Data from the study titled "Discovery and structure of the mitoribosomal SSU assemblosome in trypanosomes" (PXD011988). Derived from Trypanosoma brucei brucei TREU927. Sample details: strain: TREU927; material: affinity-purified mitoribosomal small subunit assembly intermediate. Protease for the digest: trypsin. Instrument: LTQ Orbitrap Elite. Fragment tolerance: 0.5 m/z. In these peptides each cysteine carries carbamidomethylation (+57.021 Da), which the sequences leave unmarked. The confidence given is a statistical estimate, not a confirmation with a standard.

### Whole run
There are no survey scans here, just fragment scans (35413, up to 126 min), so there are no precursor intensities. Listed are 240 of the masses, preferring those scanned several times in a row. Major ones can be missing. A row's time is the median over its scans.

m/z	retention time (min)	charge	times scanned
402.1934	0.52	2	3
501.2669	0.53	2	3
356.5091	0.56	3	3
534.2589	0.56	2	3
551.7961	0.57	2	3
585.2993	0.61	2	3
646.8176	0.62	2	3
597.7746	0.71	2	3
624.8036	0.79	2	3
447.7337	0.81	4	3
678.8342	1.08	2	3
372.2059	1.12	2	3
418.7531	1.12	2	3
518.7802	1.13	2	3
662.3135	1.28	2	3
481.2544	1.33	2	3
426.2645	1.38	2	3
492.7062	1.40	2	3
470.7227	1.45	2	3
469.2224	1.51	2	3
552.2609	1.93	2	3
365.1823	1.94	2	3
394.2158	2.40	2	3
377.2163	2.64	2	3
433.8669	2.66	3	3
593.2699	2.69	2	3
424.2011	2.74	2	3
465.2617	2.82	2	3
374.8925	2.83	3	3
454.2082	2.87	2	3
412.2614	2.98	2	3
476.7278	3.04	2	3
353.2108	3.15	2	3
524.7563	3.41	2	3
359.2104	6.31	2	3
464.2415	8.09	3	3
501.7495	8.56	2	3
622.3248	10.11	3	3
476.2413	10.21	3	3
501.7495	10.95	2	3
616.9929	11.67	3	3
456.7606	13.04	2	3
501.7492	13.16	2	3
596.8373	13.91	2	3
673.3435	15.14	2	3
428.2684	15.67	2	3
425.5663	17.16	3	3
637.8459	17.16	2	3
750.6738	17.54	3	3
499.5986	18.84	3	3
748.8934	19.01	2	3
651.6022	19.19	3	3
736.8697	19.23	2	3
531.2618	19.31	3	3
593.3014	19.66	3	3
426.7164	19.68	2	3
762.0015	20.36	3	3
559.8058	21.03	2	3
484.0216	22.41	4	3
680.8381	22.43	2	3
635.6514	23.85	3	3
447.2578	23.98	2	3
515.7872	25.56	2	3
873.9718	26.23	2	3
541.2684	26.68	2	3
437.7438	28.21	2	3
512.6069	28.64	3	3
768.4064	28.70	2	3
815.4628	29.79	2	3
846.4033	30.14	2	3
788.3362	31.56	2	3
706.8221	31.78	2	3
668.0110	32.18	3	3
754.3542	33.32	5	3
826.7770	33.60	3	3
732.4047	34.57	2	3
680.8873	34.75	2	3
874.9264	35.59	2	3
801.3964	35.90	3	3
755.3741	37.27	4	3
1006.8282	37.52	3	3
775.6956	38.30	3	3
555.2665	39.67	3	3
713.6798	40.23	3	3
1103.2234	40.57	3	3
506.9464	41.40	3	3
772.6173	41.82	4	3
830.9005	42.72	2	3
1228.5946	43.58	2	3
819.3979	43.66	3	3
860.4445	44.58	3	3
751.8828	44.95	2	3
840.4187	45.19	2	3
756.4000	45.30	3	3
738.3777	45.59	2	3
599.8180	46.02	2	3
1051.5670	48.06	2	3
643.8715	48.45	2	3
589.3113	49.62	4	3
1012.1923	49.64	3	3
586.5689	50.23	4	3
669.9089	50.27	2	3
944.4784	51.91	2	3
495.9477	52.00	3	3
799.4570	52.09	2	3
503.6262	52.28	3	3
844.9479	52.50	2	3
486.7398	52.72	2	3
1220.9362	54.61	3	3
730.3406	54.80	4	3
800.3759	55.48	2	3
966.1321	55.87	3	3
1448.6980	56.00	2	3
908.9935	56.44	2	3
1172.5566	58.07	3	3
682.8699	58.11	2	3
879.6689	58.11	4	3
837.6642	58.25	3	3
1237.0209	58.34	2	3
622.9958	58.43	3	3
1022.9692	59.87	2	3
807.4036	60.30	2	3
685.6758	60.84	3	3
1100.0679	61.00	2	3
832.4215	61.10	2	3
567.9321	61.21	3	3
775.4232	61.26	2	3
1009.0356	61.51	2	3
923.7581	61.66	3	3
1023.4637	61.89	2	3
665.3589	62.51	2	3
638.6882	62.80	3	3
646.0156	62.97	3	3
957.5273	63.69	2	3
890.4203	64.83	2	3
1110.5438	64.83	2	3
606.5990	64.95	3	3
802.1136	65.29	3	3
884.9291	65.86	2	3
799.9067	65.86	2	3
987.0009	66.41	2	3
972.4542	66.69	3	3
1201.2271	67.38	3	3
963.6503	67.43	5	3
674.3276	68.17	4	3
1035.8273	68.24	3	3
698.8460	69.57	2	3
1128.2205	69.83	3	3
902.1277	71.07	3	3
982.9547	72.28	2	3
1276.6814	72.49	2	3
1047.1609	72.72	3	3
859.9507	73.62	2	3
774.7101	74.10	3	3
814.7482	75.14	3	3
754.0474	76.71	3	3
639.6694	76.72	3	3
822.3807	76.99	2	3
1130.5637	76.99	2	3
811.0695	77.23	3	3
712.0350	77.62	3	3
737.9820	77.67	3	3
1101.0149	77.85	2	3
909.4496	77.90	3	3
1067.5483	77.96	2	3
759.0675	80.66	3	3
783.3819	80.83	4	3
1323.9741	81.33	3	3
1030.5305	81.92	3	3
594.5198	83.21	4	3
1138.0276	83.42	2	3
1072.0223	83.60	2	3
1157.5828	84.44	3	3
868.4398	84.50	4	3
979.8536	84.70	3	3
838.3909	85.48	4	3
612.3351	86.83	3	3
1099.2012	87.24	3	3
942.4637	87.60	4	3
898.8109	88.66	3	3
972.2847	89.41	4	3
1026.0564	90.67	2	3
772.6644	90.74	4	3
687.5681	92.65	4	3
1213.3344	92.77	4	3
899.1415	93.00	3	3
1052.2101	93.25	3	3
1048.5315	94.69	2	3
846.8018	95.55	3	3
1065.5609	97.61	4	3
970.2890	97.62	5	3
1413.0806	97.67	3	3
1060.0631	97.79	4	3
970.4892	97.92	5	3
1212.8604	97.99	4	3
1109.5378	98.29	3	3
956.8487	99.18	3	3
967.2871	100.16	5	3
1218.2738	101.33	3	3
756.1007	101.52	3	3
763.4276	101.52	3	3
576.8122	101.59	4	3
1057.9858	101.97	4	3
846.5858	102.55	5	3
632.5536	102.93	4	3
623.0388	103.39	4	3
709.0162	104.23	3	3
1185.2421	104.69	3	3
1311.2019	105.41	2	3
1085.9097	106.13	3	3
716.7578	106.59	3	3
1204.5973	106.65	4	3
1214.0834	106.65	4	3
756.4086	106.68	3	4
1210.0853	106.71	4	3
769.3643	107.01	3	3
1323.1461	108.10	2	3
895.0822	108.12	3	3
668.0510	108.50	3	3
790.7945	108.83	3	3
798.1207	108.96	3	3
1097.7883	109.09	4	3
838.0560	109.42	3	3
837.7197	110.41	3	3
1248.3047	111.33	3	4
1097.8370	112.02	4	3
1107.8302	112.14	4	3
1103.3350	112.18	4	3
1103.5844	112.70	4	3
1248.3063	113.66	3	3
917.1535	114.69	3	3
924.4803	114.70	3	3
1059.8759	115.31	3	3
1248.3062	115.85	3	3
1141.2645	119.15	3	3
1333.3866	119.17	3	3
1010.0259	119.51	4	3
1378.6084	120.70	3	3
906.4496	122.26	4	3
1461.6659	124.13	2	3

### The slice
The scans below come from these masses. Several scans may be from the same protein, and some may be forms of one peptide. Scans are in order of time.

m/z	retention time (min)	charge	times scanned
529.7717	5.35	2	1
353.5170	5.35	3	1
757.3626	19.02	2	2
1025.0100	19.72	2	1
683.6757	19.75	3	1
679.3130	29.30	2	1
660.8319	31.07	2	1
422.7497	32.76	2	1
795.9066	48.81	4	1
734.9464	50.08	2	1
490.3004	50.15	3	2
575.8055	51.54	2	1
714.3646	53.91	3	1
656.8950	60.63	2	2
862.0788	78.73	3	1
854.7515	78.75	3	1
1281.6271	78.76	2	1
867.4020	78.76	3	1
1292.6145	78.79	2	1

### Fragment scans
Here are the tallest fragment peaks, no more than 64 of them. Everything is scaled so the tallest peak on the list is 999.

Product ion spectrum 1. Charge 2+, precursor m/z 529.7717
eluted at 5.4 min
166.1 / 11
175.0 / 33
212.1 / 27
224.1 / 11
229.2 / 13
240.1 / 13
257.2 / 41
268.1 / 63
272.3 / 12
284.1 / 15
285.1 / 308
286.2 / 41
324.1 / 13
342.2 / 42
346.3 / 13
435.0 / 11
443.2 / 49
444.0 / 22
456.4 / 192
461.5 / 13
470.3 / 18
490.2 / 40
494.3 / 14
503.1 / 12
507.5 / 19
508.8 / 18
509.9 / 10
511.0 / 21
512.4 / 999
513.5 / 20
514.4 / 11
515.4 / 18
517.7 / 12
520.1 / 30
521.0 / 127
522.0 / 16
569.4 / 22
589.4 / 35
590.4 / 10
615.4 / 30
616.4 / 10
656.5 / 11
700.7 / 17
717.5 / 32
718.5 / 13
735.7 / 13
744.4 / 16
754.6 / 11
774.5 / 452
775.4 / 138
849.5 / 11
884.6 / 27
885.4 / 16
Call: FHGQVTVDR, 99%
Interpreted peaks: y1 175.0 | a2 257.2 | b2-NH3 268.1 | b2 285.1 | b3 342.2 | y8(2+) 456.4 | y4 490.2 | precursor-H2O(2+) 521.0 | b5 569.4 | y5 589.4 | y5 iso1 590.4 | y6 717.5 | y6 iso1 718.5 | y7 774.5 | y7 iso1 775.4 | b8 884.6

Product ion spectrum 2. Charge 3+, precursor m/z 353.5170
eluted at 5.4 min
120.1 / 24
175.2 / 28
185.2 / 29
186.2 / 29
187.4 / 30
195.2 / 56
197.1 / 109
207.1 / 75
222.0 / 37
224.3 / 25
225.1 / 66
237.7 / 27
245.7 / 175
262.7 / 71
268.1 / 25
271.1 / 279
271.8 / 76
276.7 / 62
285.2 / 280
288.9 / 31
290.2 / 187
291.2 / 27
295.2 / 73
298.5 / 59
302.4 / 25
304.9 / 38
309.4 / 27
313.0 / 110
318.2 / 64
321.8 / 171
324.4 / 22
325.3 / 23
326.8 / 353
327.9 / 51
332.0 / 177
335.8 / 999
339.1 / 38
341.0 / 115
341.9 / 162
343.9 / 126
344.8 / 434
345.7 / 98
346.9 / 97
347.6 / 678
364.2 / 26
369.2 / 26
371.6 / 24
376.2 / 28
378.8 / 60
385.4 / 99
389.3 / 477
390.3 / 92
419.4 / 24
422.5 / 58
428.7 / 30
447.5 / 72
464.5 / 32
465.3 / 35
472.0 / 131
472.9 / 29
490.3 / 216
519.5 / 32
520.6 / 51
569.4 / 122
Same neutral mass as scan 1, in a different charge state and at about the same time. Recurring here: scan 1's b5, y1 and y4.
Call: FHGQVTVDR, 99%
Interpreted peaks: y1 175.2 | y4(2+) 245.7 | b2 or b5(2+) 285.2 | y2 290.2 | y5(2+) 295.2 | b6-H2O(2+) 326.8 | b6(2+) 335.8 | precursor-H2O(3+) 347.6 | b7(2+) 385.4 | y3 389.3 | y3 iso1 390.3 | y4 490.3 | b5 569.4

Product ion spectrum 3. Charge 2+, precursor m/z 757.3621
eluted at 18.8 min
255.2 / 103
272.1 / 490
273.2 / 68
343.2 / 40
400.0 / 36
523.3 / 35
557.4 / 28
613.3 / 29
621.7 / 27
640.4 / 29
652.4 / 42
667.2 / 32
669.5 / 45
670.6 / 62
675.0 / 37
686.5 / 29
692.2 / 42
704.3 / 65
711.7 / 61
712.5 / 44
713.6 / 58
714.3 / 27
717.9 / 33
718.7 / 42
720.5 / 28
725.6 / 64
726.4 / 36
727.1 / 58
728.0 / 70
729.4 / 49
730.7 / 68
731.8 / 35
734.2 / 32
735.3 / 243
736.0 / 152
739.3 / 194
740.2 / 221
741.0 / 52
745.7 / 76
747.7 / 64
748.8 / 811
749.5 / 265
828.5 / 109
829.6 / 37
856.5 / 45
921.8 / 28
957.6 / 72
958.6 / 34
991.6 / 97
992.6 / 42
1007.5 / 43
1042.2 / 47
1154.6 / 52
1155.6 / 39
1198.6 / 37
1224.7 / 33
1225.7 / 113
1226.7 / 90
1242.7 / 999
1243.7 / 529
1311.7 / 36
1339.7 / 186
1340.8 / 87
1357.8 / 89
Call: RDPGMTAVYYANR, 99%
Interpreted peaks: b2-NH3 255.2 | b2 272.1 | y3-NH3 343.2 | y4 523.3 | b5 557.4 | b6-H2O 640.4 | y5-NH3 669.5 | y5 686.5 | b7 729.4 | precursor-H2O(2+) 748.8 | b8 828.5 | b8 iso1 829.6 | y7 856.5 | y8 957.6 | y8 iso1 958.6 | b9 991.6 | b9 iso1 992.6 | b10 1154.6 | b10 iso1 1155.6 | y11-H2O 1224.7 | b11 1225.7 | b11 iso1 1226.7 | y11 1242.7 | y11 iso1 1243.7 | a12 1311.7 | b12 1339.7 | b12 iso1 1340.8 | y12 1357.8

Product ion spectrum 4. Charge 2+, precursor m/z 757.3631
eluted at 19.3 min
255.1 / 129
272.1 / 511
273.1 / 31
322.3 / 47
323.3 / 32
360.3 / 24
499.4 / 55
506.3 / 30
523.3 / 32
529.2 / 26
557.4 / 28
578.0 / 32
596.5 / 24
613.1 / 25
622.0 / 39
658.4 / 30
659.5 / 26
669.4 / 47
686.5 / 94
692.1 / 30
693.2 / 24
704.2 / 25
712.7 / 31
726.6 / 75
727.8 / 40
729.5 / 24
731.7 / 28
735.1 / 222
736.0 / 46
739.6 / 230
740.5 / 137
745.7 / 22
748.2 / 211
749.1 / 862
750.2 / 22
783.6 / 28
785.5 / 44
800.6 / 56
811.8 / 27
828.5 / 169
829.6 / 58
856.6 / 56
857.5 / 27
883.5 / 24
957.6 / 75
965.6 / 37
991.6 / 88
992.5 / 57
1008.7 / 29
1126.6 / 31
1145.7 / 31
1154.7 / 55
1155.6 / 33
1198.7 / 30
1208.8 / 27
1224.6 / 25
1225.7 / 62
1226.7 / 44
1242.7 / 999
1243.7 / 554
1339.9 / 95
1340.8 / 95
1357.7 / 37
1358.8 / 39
Same precursor as scan 3 and at about the same time. Recurring here: scan 3's b10, b12, y4, y5, y7, y8, y11 and y12.
Call: RDPGMTAVYYANR, 99%
Interpreted peaks: b2 272.1 | y3 360.3 | y4 523.3 | b5 557.4 | y11(2+) 622.0 | b6 658.4 | y5-NH3 669.4 | y5 686.5 | b7 729.5 | precursor-H2O(2+) 748.2 | y6 785.5 | b8 828.5 | b8 iso1 829.6 | y7 856.6 | y7 iso1 857.5 | y8 957.6 | b9 991.6 | b9 iso1 992.5 | a10 1126.6 | y10 1145.7 | b10 1154.7 | b10 iso1 1155.6 | y11-H2O 1224.6 | y11 1242.7 | y11 iso1 1243.7 | b12 1339.9 | b12 iso1 1340.8 | y12 1357.7

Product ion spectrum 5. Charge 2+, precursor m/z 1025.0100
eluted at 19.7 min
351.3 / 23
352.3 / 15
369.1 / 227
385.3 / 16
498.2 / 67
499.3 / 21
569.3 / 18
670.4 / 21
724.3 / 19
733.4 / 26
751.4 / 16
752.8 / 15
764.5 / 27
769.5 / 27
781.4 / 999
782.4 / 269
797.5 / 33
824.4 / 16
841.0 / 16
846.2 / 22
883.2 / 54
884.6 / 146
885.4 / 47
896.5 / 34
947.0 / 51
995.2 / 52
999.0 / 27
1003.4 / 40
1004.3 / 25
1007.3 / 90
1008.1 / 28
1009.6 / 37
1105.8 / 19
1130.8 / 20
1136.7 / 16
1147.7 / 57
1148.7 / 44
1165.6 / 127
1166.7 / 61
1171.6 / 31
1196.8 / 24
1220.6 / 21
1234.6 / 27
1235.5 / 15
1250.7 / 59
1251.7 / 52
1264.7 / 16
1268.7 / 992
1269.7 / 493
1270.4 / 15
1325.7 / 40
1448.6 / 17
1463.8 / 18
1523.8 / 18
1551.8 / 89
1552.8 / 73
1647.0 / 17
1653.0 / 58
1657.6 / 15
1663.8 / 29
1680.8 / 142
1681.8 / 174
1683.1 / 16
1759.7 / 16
Call: FHGQVTVDRIDGPEEPPR, 99%
Interpreted peaks: y3-H2O 351.3 | y3 369.1 | y4 498.2 | y4 iso1 499.3 | b6 670.4 | y7-NH3 764.5 | b7 769.5 | y7 781.4 | y7 iso1 782.4 | y16(2+) 883.2 | b8 884.6 | b8 iso1 885.4 | y8 896.5 | y9 1009.6 | y10-H2O 1147.7 | y10 1165.6 | y10 iso1 1166.7 | b11-H2O 1250.7 | b11 1268.7 | b11 iso1 1269.7 | b12 1325.7 | b14 1551.8 | b14 iso1 1552.8 | b15-NH3 1663.8 | b15 1680.8 | b15 iso1 1681.8

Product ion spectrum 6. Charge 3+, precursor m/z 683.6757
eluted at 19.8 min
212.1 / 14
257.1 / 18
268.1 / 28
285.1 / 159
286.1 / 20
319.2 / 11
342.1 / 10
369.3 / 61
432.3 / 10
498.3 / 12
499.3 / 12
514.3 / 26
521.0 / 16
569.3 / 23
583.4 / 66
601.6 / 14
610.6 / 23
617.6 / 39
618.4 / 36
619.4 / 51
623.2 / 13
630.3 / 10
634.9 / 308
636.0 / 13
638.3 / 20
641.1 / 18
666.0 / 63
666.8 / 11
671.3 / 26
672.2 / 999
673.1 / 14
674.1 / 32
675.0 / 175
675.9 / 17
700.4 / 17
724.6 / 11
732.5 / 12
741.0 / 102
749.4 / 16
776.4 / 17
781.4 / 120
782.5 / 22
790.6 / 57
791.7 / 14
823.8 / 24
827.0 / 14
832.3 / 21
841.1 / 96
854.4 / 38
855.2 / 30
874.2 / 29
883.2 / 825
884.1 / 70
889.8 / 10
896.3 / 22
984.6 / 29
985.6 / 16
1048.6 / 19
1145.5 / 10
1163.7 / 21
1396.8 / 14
The same neutral mass as scan 5, at another charge and at about the same time. The peaks in common include scan 5's y3, y7, y8 and y16(2+).
Call: FHGQVTVDRIDGPEEPPR, 99%
Interpreted peaks: b2 285.1 | y3 369.3 | b5 569.3 | y10(2+) 583.4 | b11(2+) or y17(3+) 634.9 | y13(2+) 741.0 | y7 781.4 | y7 iso1 782.5 | y14(2+) 790.6 | b15(2+) 841.1 | y15(2+) 854.4 | y16(2+) 883.2 | y8 896.3

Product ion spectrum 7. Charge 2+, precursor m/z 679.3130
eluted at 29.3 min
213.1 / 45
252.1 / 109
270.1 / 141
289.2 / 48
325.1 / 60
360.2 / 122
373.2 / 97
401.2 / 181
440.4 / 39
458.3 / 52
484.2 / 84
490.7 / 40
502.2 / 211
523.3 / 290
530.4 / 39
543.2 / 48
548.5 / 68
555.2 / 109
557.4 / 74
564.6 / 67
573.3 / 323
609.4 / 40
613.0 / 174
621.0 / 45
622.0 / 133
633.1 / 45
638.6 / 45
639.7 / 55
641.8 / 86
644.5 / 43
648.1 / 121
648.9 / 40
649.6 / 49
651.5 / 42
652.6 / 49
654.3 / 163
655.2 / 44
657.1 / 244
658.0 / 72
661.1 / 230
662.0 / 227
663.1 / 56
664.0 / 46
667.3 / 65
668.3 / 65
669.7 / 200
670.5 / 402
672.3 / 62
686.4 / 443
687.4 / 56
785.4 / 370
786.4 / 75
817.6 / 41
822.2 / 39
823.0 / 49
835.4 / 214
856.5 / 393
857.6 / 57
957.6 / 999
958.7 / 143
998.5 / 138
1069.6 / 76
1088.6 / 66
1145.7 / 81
Against scan 3, the neutral mass is about 156.10 Da lighter. Recurring here: that scan's y4, y5, y7 and y8. Moved by the same mass: that scan's b5 to 401.2 (b4 here), b7 to 573.3 (b6 here), b8 to 672.3 (b7 here), b9 to 835.4 (b8 here), b10 to 998.5 (b9 here).
Call: DPGMTAVYYANR, 99%
Interpreted peaks: b2 213.1 | b3-H2O 252.1 | b3 270.1 | y2 289.2 | y3 360.2 | a4 373.2 | b4 401.2 | b5-H2O 484.2 | b5 502.2 | y4 523.3 | b6-H2O 555.2 | b6 573.3 | y11-H2O(2+) 613.0 | y11(2+) 622.0 | b7-H2O 654.3 | b7-H2O iso1 655.2 | y5-H2O 668.3 | precursor-H2O(2+) 670.5 | b7 672.3 | y5 686.4 | y5 iso1 687.4 | y6 785.4 | y6 iso1 786.4 | b8 835.4 | y7 856.5 | y7 iso1 857.6 | y8 957.6 | y8 iso1 958.7 | b9 998.5 | b10 1069.6 | y9 1088.6 | y10 1145.7

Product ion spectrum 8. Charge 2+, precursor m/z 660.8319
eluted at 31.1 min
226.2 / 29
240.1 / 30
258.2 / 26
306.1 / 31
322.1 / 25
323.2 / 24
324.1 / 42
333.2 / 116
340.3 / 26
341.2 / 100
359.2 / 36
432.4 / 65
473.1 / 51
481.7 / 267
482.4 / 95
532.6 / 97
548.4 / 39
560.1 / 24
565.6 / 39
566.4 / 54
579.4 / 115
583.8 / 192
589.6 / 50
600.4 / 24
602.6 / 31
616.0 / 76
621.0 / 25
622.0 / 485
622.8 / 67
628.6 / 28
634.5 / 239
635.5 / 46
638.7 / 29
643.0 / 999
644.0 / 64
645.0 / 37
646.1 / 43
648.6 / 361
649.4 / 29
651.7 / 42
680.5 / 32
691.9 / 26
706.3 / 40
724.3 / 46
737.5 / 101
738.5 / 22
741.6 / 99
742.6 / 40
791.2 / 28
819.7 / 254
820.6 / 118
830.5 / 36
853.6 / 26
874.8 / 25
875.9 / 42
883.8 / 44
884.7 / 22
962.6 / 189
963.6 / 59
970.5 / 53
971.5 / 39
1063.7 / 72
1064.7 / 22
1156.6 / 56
Call: EQTPQGTFVWK, 99%
Interpreted peaks: b2-H2O 240.1 | b2 258.2 | y2 333.2 | b3-H2O 341.2 | b3 359.2 | y3 432.4 | y8(2+) 481.7 | y9(2+) 532.6 | b5-H2O 566.4 | y4 579.4 | y5 680.5 | b7-H2O 724.3 | y6 737.5 | y6 iso1 738.5 | y8 962.6 | y8 iso1 963.6 | b9-H2O 970.5 | y9 1063.7 | y9 iso1 1064.7 | b10-H2O 1156.6

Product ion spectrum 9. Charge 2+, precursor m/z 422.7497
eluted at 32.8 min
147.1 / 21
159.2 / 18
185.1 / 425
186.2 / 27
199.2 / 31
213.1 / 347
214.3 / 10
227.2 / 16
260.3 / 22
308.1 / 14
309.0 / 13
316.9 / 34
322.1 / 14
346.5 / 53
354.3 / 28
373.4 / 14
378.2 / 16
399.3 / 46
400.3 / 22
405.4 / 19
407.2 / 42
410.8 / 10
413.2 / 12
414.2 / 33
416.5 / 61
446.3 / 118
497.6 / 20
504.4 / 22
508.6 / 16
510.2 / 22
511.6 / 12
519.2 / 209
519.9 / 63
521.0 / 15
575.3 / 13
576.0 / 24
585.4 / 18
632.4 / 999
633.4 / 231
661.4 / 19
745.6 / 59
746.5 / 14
Call: VLWGELK, 98%
Interpreted peaks: y1 147.1 | a2 185.1 | b2 213.1 | y2 260.3 | y5(2+) 316.9 | b3 399.3 | y4 446.3 | y5 632.4 | y5 iso1 633.4 | y6 745.6 | y6 iso1 746.5

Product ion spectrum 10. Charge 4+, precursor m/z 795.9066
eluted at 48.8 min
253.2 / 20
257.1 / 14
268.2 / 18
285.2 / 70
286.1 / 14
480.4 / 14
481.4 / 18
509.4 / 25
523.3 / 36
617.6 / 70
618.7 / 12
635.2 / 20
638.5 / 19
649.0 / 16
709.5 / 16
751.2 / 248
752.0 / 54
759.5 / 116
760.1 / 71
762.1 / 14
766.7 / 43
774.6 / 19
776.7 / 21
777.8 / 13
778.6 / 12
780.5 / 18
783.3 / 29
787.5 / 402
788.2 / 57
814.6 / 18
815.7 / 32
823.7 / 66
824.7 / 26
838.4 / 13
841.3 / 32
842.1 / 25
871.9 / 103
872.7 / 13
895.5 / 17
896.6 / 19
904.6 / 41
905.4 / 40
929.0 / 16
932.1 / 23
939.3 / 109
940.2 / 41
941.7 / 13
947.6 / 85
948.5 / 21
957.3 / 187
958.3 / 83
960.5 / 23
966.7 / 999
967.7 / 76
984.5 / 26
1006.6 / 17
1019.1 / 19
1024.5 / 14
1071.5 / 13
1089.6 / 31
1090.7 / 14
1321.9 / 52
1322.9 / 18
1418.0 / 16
Call: FHGQVTVDRIDGPEEPPRWYPVFSVPR, 80%
Interpreted peaks: b2 285.2 | y12(2+) or b7-H2O 751.2 | y19(3+) 766.7 | b14(2+) 776.7 | y13(2+) 815.7 | b15(2+) 841.3 | y22(3+) or y14-NH3(2+) 871.9 | y23(3+) 904.6 | y8-NH3 or y24(3+) 947.6 | y16(2+) 957.3

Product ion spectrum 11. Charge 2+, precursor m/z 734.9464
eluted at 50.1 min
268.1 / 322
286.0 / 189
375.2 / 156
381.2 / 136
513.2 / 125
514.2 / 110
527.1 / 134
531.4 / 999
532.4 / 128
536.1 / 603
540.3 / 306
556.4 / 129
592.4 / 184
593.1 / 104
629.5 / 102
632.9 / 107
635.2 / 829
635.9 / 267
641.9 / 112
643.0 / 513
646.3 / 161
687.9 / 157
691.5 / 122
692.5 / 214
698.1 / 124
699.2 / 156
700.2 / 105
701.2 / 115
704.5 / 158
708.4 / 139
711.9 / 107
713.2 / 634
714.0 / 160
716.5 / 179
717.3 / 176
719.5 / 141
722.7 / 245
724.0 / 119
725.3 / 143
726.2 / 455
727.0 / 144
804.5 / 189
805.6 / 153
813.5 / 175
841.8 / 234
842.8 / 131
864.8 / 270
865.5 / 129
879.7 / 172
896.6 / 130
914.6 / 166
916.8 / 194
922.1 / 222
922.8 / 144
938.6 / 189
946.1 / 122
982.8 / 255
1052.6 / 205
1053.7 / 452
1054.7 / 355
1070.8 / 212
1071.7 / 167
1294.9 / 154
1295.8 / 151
Call: AITLPTLLDTVRR, 95%
Interpreted peaks: b3-H2O 268.1 | b3 286.0 | b4-H2O 381.2 | y4 531.4 | y4 iso1 532.4 | y9(2+) 536.1 | y10(2+) 592.4 | y11(2+) 643.0 | y5 646.3 | b7-H2O 692.5 | precursor-H2O(2+) 726.2 | b9 938.6 | y9-H2O 1052.6 | y9 1070.8 | y9 iso1 1071.7 | b12 1294.9 | b12 iso1 1295.8

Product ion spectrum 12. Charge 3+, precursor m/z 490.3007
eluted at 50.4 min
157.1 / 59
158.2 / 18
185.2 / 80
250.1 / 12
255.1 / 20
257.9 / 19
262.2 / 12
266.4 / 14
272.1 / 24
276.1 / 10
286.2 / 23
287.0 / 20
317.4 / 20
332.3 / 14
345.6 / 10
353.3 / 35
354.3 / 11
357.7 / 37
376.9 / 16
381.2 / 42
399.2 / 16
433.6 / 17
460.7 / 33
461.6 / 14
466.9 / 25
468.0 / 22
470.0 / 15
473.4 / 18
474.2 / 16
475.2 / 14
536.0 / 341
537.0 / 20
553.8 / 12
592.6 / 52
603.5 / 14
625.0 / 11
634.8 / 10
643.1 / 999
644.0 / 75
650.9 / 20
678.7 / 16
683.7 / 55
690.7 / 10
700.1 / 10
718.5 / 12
The same neutral mass as scan 11, in a different charge state and at about the same time. Recurring here: scan 11's b3, y9(2+), y10(2+) and y11(2+).
Call: AITLPTLLDTVRR, 85%
Interpreted peaks: b2 185.2 | b3 286.2 | y9(3+) 357.7 | b4-H2O 381.2 | y9(2+) 536.0 | y10(2+) 592.6 | y11(2+) 643.1

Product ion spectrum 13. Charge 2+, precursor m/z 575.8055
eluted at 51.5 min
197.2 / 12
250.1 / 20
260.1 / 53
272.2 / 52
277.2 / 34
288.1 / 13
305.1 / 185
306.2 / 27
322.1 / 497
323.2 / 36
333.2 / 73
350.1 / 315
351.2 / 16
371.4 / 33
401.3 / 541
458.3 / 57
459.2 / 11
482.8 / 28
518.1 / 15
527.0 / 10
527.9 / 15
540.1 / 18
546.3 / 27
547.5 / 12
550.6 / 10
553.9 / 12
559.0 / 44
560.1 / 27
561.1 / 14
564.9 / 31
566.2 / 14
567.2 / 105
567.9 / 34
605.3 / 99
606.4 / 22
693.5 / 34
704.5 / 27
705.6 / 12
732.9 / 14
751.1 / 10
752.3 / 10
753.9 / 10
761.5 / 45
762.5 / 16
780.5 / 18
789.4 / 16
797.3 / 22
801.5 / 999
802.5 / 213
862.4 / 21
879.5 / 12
Call: WYPVFSVPR, 99%
Interpreted peaks: y2 272.2 | a2 322.1 | b2-NH3 333.2 | b2 350.1 | b2 iso1 351.2 | y3 371.4 | y7(2+) 401.3 | y4 458.3 | y4 iso1 459.2 | y8(2+) 482.8 | b4 546.3 | b4 iso1 547.5 | y5 605.3 | y5 iso1 606.4 | b5 693.5 | y6 704.5 | y6 iso1 705.6 | y7 801.5 | y7 iso1 802.5

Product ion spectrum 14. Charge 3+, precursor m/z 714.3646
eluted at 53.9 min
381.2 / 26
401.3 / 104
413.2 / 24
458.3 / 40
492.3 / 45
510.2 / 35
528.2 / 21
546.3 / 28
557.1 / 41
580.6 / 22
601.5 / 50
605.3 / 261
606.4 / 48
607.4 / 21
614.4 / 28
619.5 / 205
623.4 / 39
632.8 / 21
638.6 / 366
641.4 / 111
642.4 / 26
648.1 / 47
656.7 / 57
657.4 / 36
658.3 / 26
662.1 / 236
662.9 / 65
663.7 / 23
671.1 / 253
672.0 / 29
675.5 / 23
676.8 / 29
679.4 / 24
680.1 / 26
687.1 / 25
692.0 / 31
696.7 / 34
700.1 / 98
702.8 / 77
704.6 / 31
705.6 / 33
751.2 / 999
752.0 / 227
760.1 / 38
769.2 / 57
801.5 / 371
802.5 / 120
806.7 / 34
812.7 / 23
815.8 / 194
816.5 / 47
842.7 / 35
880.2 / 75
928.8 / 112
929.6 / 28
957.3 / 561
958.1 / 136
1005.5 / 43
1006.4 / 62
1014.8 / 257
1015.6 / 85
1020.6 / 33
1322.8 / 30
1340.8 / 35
Relative to scan 13, the neutral mass is about 990.48 Da heavier. Shared peaks include scan 13's y4, y5, y6, y7 and y7(2+). Moved by the same mass: that scan's b2 to 1340.8 (b11 here).
Call: IDGPEEPPRWYPVFSVPR, 99%
Interpreted peaks: y7(2+) 401.3 | y4 458.3 | y5 605.3 | y5 iso1 606.4 | y15(3+) 619.5 | b6-H2O 623.4 | y16(3+) 638.6 | b6 641.4 | b6 iso1 642.4 | b11-H2O(2+) 662.1 | b11(2+) 671.1 | y6 704.6 | y12(2+) 751.2 | y7 801.5 | y7 iso1 802.5 | y13(2+) 815.8 | y14(2+) 880.2 | y15(2+) 928.8 | y16(2+) 957.3 | y17(2+) 1014.8 | b11 1340.8

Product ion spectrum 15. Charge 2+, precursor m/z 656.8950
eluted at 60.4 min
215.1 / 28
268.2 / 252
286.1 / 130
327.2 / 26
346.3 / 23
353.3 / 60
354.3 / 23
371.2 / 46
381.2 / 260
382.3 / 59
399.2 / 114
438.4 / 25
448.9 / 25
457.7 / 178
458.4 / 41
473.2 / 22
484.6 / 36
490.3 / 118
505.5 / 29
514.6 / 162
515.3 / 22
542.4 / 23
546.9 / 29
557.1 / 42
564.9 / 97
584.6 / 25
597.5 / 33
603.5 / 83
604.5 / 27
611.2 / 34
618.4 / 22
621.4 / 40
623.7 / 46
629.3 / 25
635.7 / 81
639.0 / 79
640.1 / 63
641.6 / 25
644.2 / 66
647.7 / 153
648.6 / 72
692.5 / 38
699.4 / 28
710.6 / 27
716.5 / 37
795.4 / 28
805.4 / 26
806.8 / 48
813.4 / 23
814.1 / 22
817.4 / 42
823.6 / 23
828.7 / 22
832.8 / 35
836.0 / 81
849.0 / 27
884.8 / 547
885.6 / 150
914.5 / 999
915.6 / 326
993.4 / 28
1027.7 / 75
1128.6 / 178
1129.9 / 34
Relative to scan 11, this peptide measures about 156.10 Da lighter. Recurring here: that scan's b3. Moved by the same mass, divided by the ion's charge: that scan's y5 to 490.3 (y4 here), y9 to 914.5 (y8 here), y9(2+) to 457.7 (y8(2+) here), y10(2+) to 514.6 (y9(2+) here), y11(2+) to 564.9 (y10(2+) here).
Call: AITLPTLLDTVR, 99%
Interpreted peaks: b3-H2O 268.2 | b3 286.1 | a4 371.2 | b4-H2O 381.2 | b4-H2O iso1 382.3 | b4 399.2 | y8(2+) 457.7 | y4-NH3 473.2 | y4 490.3 | y9(2+) 514.6 | y10(2+) 564.9 | b6 597.5 | y5 603.5 | y5 iso1 604.5 | y11(2+) 621.4 | precursor-H2O(2+) 647.7 | b7-H2O 692.5 | y6-NH3 699.4 | y6 716.5 | y7 817.4 | b8 823.6 | y8 914.5 | y8 iso1 915.6 | y9 1027.7 | y10 1128.6

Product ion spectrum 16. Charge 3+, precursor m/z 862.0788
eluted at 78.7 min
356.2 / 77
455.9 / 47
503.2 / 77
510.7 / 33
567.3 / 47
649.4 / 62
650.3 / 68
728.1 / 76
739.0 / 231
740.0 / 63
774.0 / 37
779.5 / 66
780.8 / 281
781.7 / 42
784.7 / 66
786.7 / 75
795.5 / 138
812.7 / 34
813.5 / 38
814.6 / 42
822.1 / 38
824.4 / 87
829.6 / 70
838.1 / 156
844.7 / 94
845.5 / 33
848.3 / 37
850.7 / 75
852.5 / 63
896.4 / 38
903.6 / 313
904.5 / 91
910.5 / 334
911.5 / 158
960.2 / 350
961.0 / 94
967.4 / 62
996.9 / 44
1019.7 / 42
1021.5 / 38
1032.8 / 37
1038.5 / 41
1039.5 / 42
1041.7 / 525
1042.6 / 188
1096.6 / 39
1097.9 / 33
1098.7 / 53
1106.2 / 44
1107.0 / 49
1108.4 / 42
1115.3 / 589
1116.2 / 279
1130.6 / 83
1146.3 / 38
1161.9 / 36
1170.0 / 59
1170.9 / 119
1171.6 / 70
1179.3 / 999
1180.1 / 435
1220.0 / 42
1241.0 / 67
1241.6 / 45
Call: NIQFYISELPTSMQPYGPMAFK + a sodium ion in place of a proton (+21.982 Da) (site open), 90%
Interpreted peaks: b3 356.2 | b4 503.2 | y6 650.3 | b13(2+) 774.0 | b6 779.5 | y7-H2O 795.5 | y7 813.5 | b14(2+) 838.1 | y16(2+) 903.6 | y8 910.5 | y8 iso1 911.5 | y17(2+) 960.2 | y9-NH3 1021.5 | y9 1038.5 | y18(2+) 1041.7 | y19(2+) 1115.3 | b9 1130.6 | y20(2+) 1179.3

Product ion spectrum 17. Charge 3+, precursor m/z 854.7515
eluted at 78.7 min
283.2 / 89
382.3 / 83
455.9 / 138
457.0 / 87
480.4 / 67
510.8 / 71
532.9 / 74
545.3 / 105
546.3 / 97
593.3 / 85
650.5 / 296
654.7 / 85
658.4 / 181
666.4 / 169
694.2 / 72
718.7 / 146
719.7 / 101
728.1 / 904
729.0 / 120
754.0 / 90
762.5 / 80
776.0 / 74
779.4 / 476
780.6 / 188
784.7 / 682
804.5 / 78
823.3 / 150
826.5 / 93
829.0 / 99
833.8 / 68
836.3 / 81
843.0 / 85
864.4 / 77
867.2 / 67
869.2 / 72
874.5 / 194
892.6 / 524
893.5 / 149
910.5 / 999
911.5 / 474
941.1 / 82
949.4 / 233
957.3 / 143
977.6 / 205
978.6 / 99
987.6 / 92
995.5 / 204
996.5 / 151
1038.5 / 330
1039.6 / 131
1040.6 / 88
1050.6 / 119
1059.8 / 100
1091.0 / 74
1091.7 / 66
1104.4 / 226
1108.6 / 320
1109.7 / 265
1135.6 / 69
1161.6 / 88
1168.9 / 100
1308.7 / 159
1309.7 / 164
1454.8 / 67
Against scan 16, the neutral mass is about 21.98 Da lighter. The peaks in common include scan 16's b6, y6, y8 and y9. Shifted by that mass, divided by the ion's charge: scan 16's b9 to 1108.6, y16(2+) to 892.6, y17(2+) to 949.4, y19(2+) to 1104.4.
Call: NIQFYISELPTSMQPYGPMAFK, 90%
Interpreted peaks: y8(2+) 455.9 | y5 593.3 | y6 650.5 | b5 666.4 | y13(2+) 728.1 | b13-H2O(2+) 754.0 | b6 779.4 | b6 iso1 780.6 | y14(2+) 784.7 | y16(2+) 892.6 | y8 910.5 | y8 iso1 911.5 | y17(2+) 949.4 | b16(2+) 957.3 | b8-H2O 977.6 | b8-H2O iso1 978.6 | b8 995.5 | b8 iso1 996.5 | y9 1038.5 | y9 iso1 1039.6 | b9-NH3 1091.7 | y19(2+) 1104.4 | b9 1108.6 | b9 iso1 1109.7 | y13 1454.8

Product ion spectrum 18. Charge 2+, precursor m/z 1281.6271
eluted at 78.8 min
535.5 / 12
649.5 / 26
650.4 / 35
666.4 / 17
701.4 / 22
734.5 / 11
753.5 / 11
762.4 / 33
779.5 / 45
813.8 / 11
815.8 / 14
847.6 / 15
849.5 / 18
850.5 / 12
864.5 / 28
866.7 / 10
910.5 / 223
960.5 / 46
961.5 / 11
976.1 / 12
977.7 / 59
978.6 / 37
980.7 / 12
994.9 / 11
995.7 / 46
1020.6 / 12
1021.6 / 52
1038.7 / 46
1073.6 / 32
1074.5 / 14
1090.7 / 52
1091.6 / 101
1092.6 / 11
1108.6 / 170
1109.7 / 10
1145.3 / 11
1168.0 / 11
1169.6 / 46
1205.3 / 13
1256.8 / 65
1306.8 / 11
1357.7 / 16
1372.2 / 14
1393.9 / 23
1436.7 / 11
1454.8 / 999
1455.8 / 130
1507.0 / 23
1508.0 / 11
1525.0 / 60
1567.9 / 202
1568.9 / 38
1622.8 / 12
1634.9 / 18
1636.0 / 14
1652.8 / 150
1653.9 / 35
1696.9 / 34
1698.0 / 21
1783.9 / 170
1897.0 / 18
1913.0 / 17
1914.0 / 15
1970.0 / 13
Same neutral mass as scan 17, at another charge and at about the same time. The peaks in common include scan 17's b6, b8, b9, y6, y8, y9 and y13.
Call: NIQFYISELPTSMQPYGPMAFK, 99%
Interpreted peaks: b5-NH3 649.5 | y6 650.4 | b6-NH3 762.4 | b6 779.5 | y8 910.5 | b8-H2O 977.7 | b8 995.7 | y9 1038.7 | b9-H2O 1090.7 | b9-NH3 1091.6 | b9-NH3 iso1 1092.6 | b9 1108.6 | b9 iso1 1109.7 | y10 1169.6 | y11 1256.8 | b11 1306.8 | b12 1393.9 | y13 1454.8 | y13 iso1 1455.8 | b13 1525.0 | y14 1567.9 | y14 iso1 1568.9 | b14 1652.8 | b14 iso1 1653.9 | y15 1696.9 | y15 iso1 1698.0 | y16 1783.9 | b16 1913.0 | b16 iso1 1914.0 | b17 1970.0

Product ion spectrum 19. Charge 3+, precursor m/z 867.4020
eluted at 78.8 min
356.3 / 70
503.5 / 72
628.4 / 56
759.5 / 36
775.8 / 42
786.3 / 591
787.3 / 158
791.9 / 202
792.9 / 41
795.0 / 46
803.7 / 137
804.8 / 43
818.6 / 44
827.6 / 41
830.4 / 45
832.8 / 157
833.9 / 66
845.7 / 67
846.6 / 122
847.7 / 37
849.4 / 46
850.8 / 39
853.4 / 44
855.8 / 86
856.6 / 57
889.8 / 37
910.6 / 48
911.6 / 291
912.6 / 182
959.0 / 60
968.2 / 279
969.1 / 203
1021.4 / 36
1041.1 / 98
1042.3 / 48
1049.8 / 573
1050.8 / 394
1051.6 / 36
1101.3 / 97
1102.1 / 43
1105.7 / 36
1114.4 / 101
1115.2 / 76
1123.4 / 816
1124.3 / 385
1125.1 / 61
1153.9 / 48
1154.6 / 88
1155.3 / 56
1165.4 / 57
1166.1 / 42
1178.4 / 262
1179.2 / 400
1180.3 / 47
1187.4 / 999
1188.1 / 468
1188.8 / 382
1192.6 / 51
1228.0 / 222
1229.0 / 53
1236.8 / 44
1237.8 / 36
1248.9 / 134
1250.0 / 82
Call: no reliable match

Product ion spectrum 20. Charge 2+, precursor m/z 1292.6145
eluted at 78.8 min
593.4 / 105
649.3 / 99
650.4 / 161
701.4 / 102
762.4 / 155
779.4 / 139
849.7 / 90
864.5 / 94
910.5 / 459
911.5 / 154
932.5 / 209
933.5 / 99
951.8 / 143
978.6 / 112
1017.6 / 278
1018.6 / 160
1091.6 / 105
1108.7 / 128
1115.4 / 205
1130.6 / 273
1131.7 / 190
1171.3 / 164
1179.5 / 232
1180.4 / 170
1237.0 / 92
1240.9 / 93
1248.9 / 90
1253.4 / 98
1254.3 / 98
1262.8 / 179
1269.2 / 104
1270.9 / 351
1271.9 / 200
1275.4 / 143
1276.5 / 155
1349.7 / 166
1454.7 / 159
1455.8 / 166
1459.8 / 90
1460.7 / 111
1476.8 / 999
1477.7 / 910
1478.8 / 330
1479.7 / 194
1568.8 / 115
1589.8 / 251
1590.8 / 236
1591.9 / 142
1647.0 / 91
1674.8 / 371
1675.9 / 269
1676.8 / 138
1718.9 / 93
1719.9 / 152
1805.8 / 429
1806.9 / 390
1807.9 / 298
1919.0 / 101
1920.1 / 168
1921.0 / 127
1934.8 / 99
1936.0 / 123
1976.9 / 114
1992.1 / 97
Call: NIQFYISELPTSMQPYGPMAFK + a sodium ion in place of a proton (+21.982 Da) (site open), 40%
Interpreted peaks: y5 593.4 | b5-NH3 649.3 | y6 650.4 | b6-NH3 762.4 | b6 779.4 | y8 910.5 | y8 iso1 911.5 | b8 1017.6 | b8 iso1 1018.6 | b9 1130.6 | b9 iso1 1131.7 | y13 1454.7 | y13 iso1 1455.8 | b14 1674.8 | b14 iso1 1675.9 | y15 1718.9 | y16 1805.8 | y16 iso1 1806.9 | y17 1919.0 | b16 1934.8 | b16 iso1 1936.0 | b17 1992.1

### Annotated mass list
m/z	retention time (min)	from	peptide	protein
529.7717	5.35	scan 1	FHGQVTVDR	Uncharacterized protein (Q38AH3)
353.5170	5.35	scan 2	FHGQVTVDR	Uncharacterized protein (Q38AH3)
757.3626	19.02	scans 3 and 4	RDPGMTAVYYANR	Uncharacterized protein (Q38AH3)
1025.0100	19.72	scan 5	FHGQVTVDRIDGPEEPPR	Uncharacterized protein (Q38AH3)
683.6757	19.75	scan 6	FHGQVTVDRIDGPEEPPR	Uncharacterized protein (Q38AH3)
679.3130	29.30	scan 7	DPGMTAVYYANR	Uncharacterized protein (Q38AH3)
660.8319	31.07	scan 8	EQTPQGTFVWK	Uncharacterized protein (Q38AH3)
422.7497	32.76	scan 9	VLWGELK	Uncharacterized protein (Q38AH3)
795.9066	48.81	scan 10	FHGQVTVDRIDGPEEPPRWYPVFSVPR (uncertain)	Uncharacterized protein (Q38AH3), if the peptide is right
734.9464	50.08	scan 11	AITLPTLLDTVRR	Uncharacterized protein (Q38AH3)
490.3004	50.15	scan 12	AITLPTLLDTVRR	Uncharacterized protein (Q38AH3)
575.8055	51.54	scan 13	WYPVFSVPR	Uncharacterized protein (Q38AH3)
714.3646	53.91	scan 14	IDGPEEPPRWYPVFSVPR	Uncharacterized protein (Q38AH3)
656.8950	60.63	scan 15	AITLPTLLDTVR	Uncharacterized protein (Q38AH3)
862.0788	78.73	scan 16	NIQFYISELPTSMQPYGPMAFK, carrying a sodium ion in place of a proton (+21.982 Da) at an undetermined site	Uncharacterized protein (Q38AH3)
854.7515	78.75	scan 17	NIQFYISELPTSMQPYGPMAFK	Uncharacterized protein (Q38AH3)
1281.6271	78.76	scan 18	NIQFYISELPTSMQPYGPMAFK	Uncharacterized protein (Q38AH3)
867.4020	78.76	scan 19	unassigned	-
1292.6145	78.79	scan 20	NIQFYISELPTSMQPYGPMAFK + a sodium ion in place of a proton (+21.982 Da) (site open) (only a guess)	Uncharacterized protein (Q38AH3), if the peptide is right

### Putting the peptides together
- Scans 1, 2, 3, 4, 5, 6, 7, 8, 9, 11, 12, 13, 14, 15, 16, 17 and 18: 11 peptides of Uncharacterized protein (Tb10.6k15.2640, Q38AH3). These scans cover residues 17-41, 54-87, 147-168 and 179-189 of its 189 residues. Scans 10 and 20 may belong here too.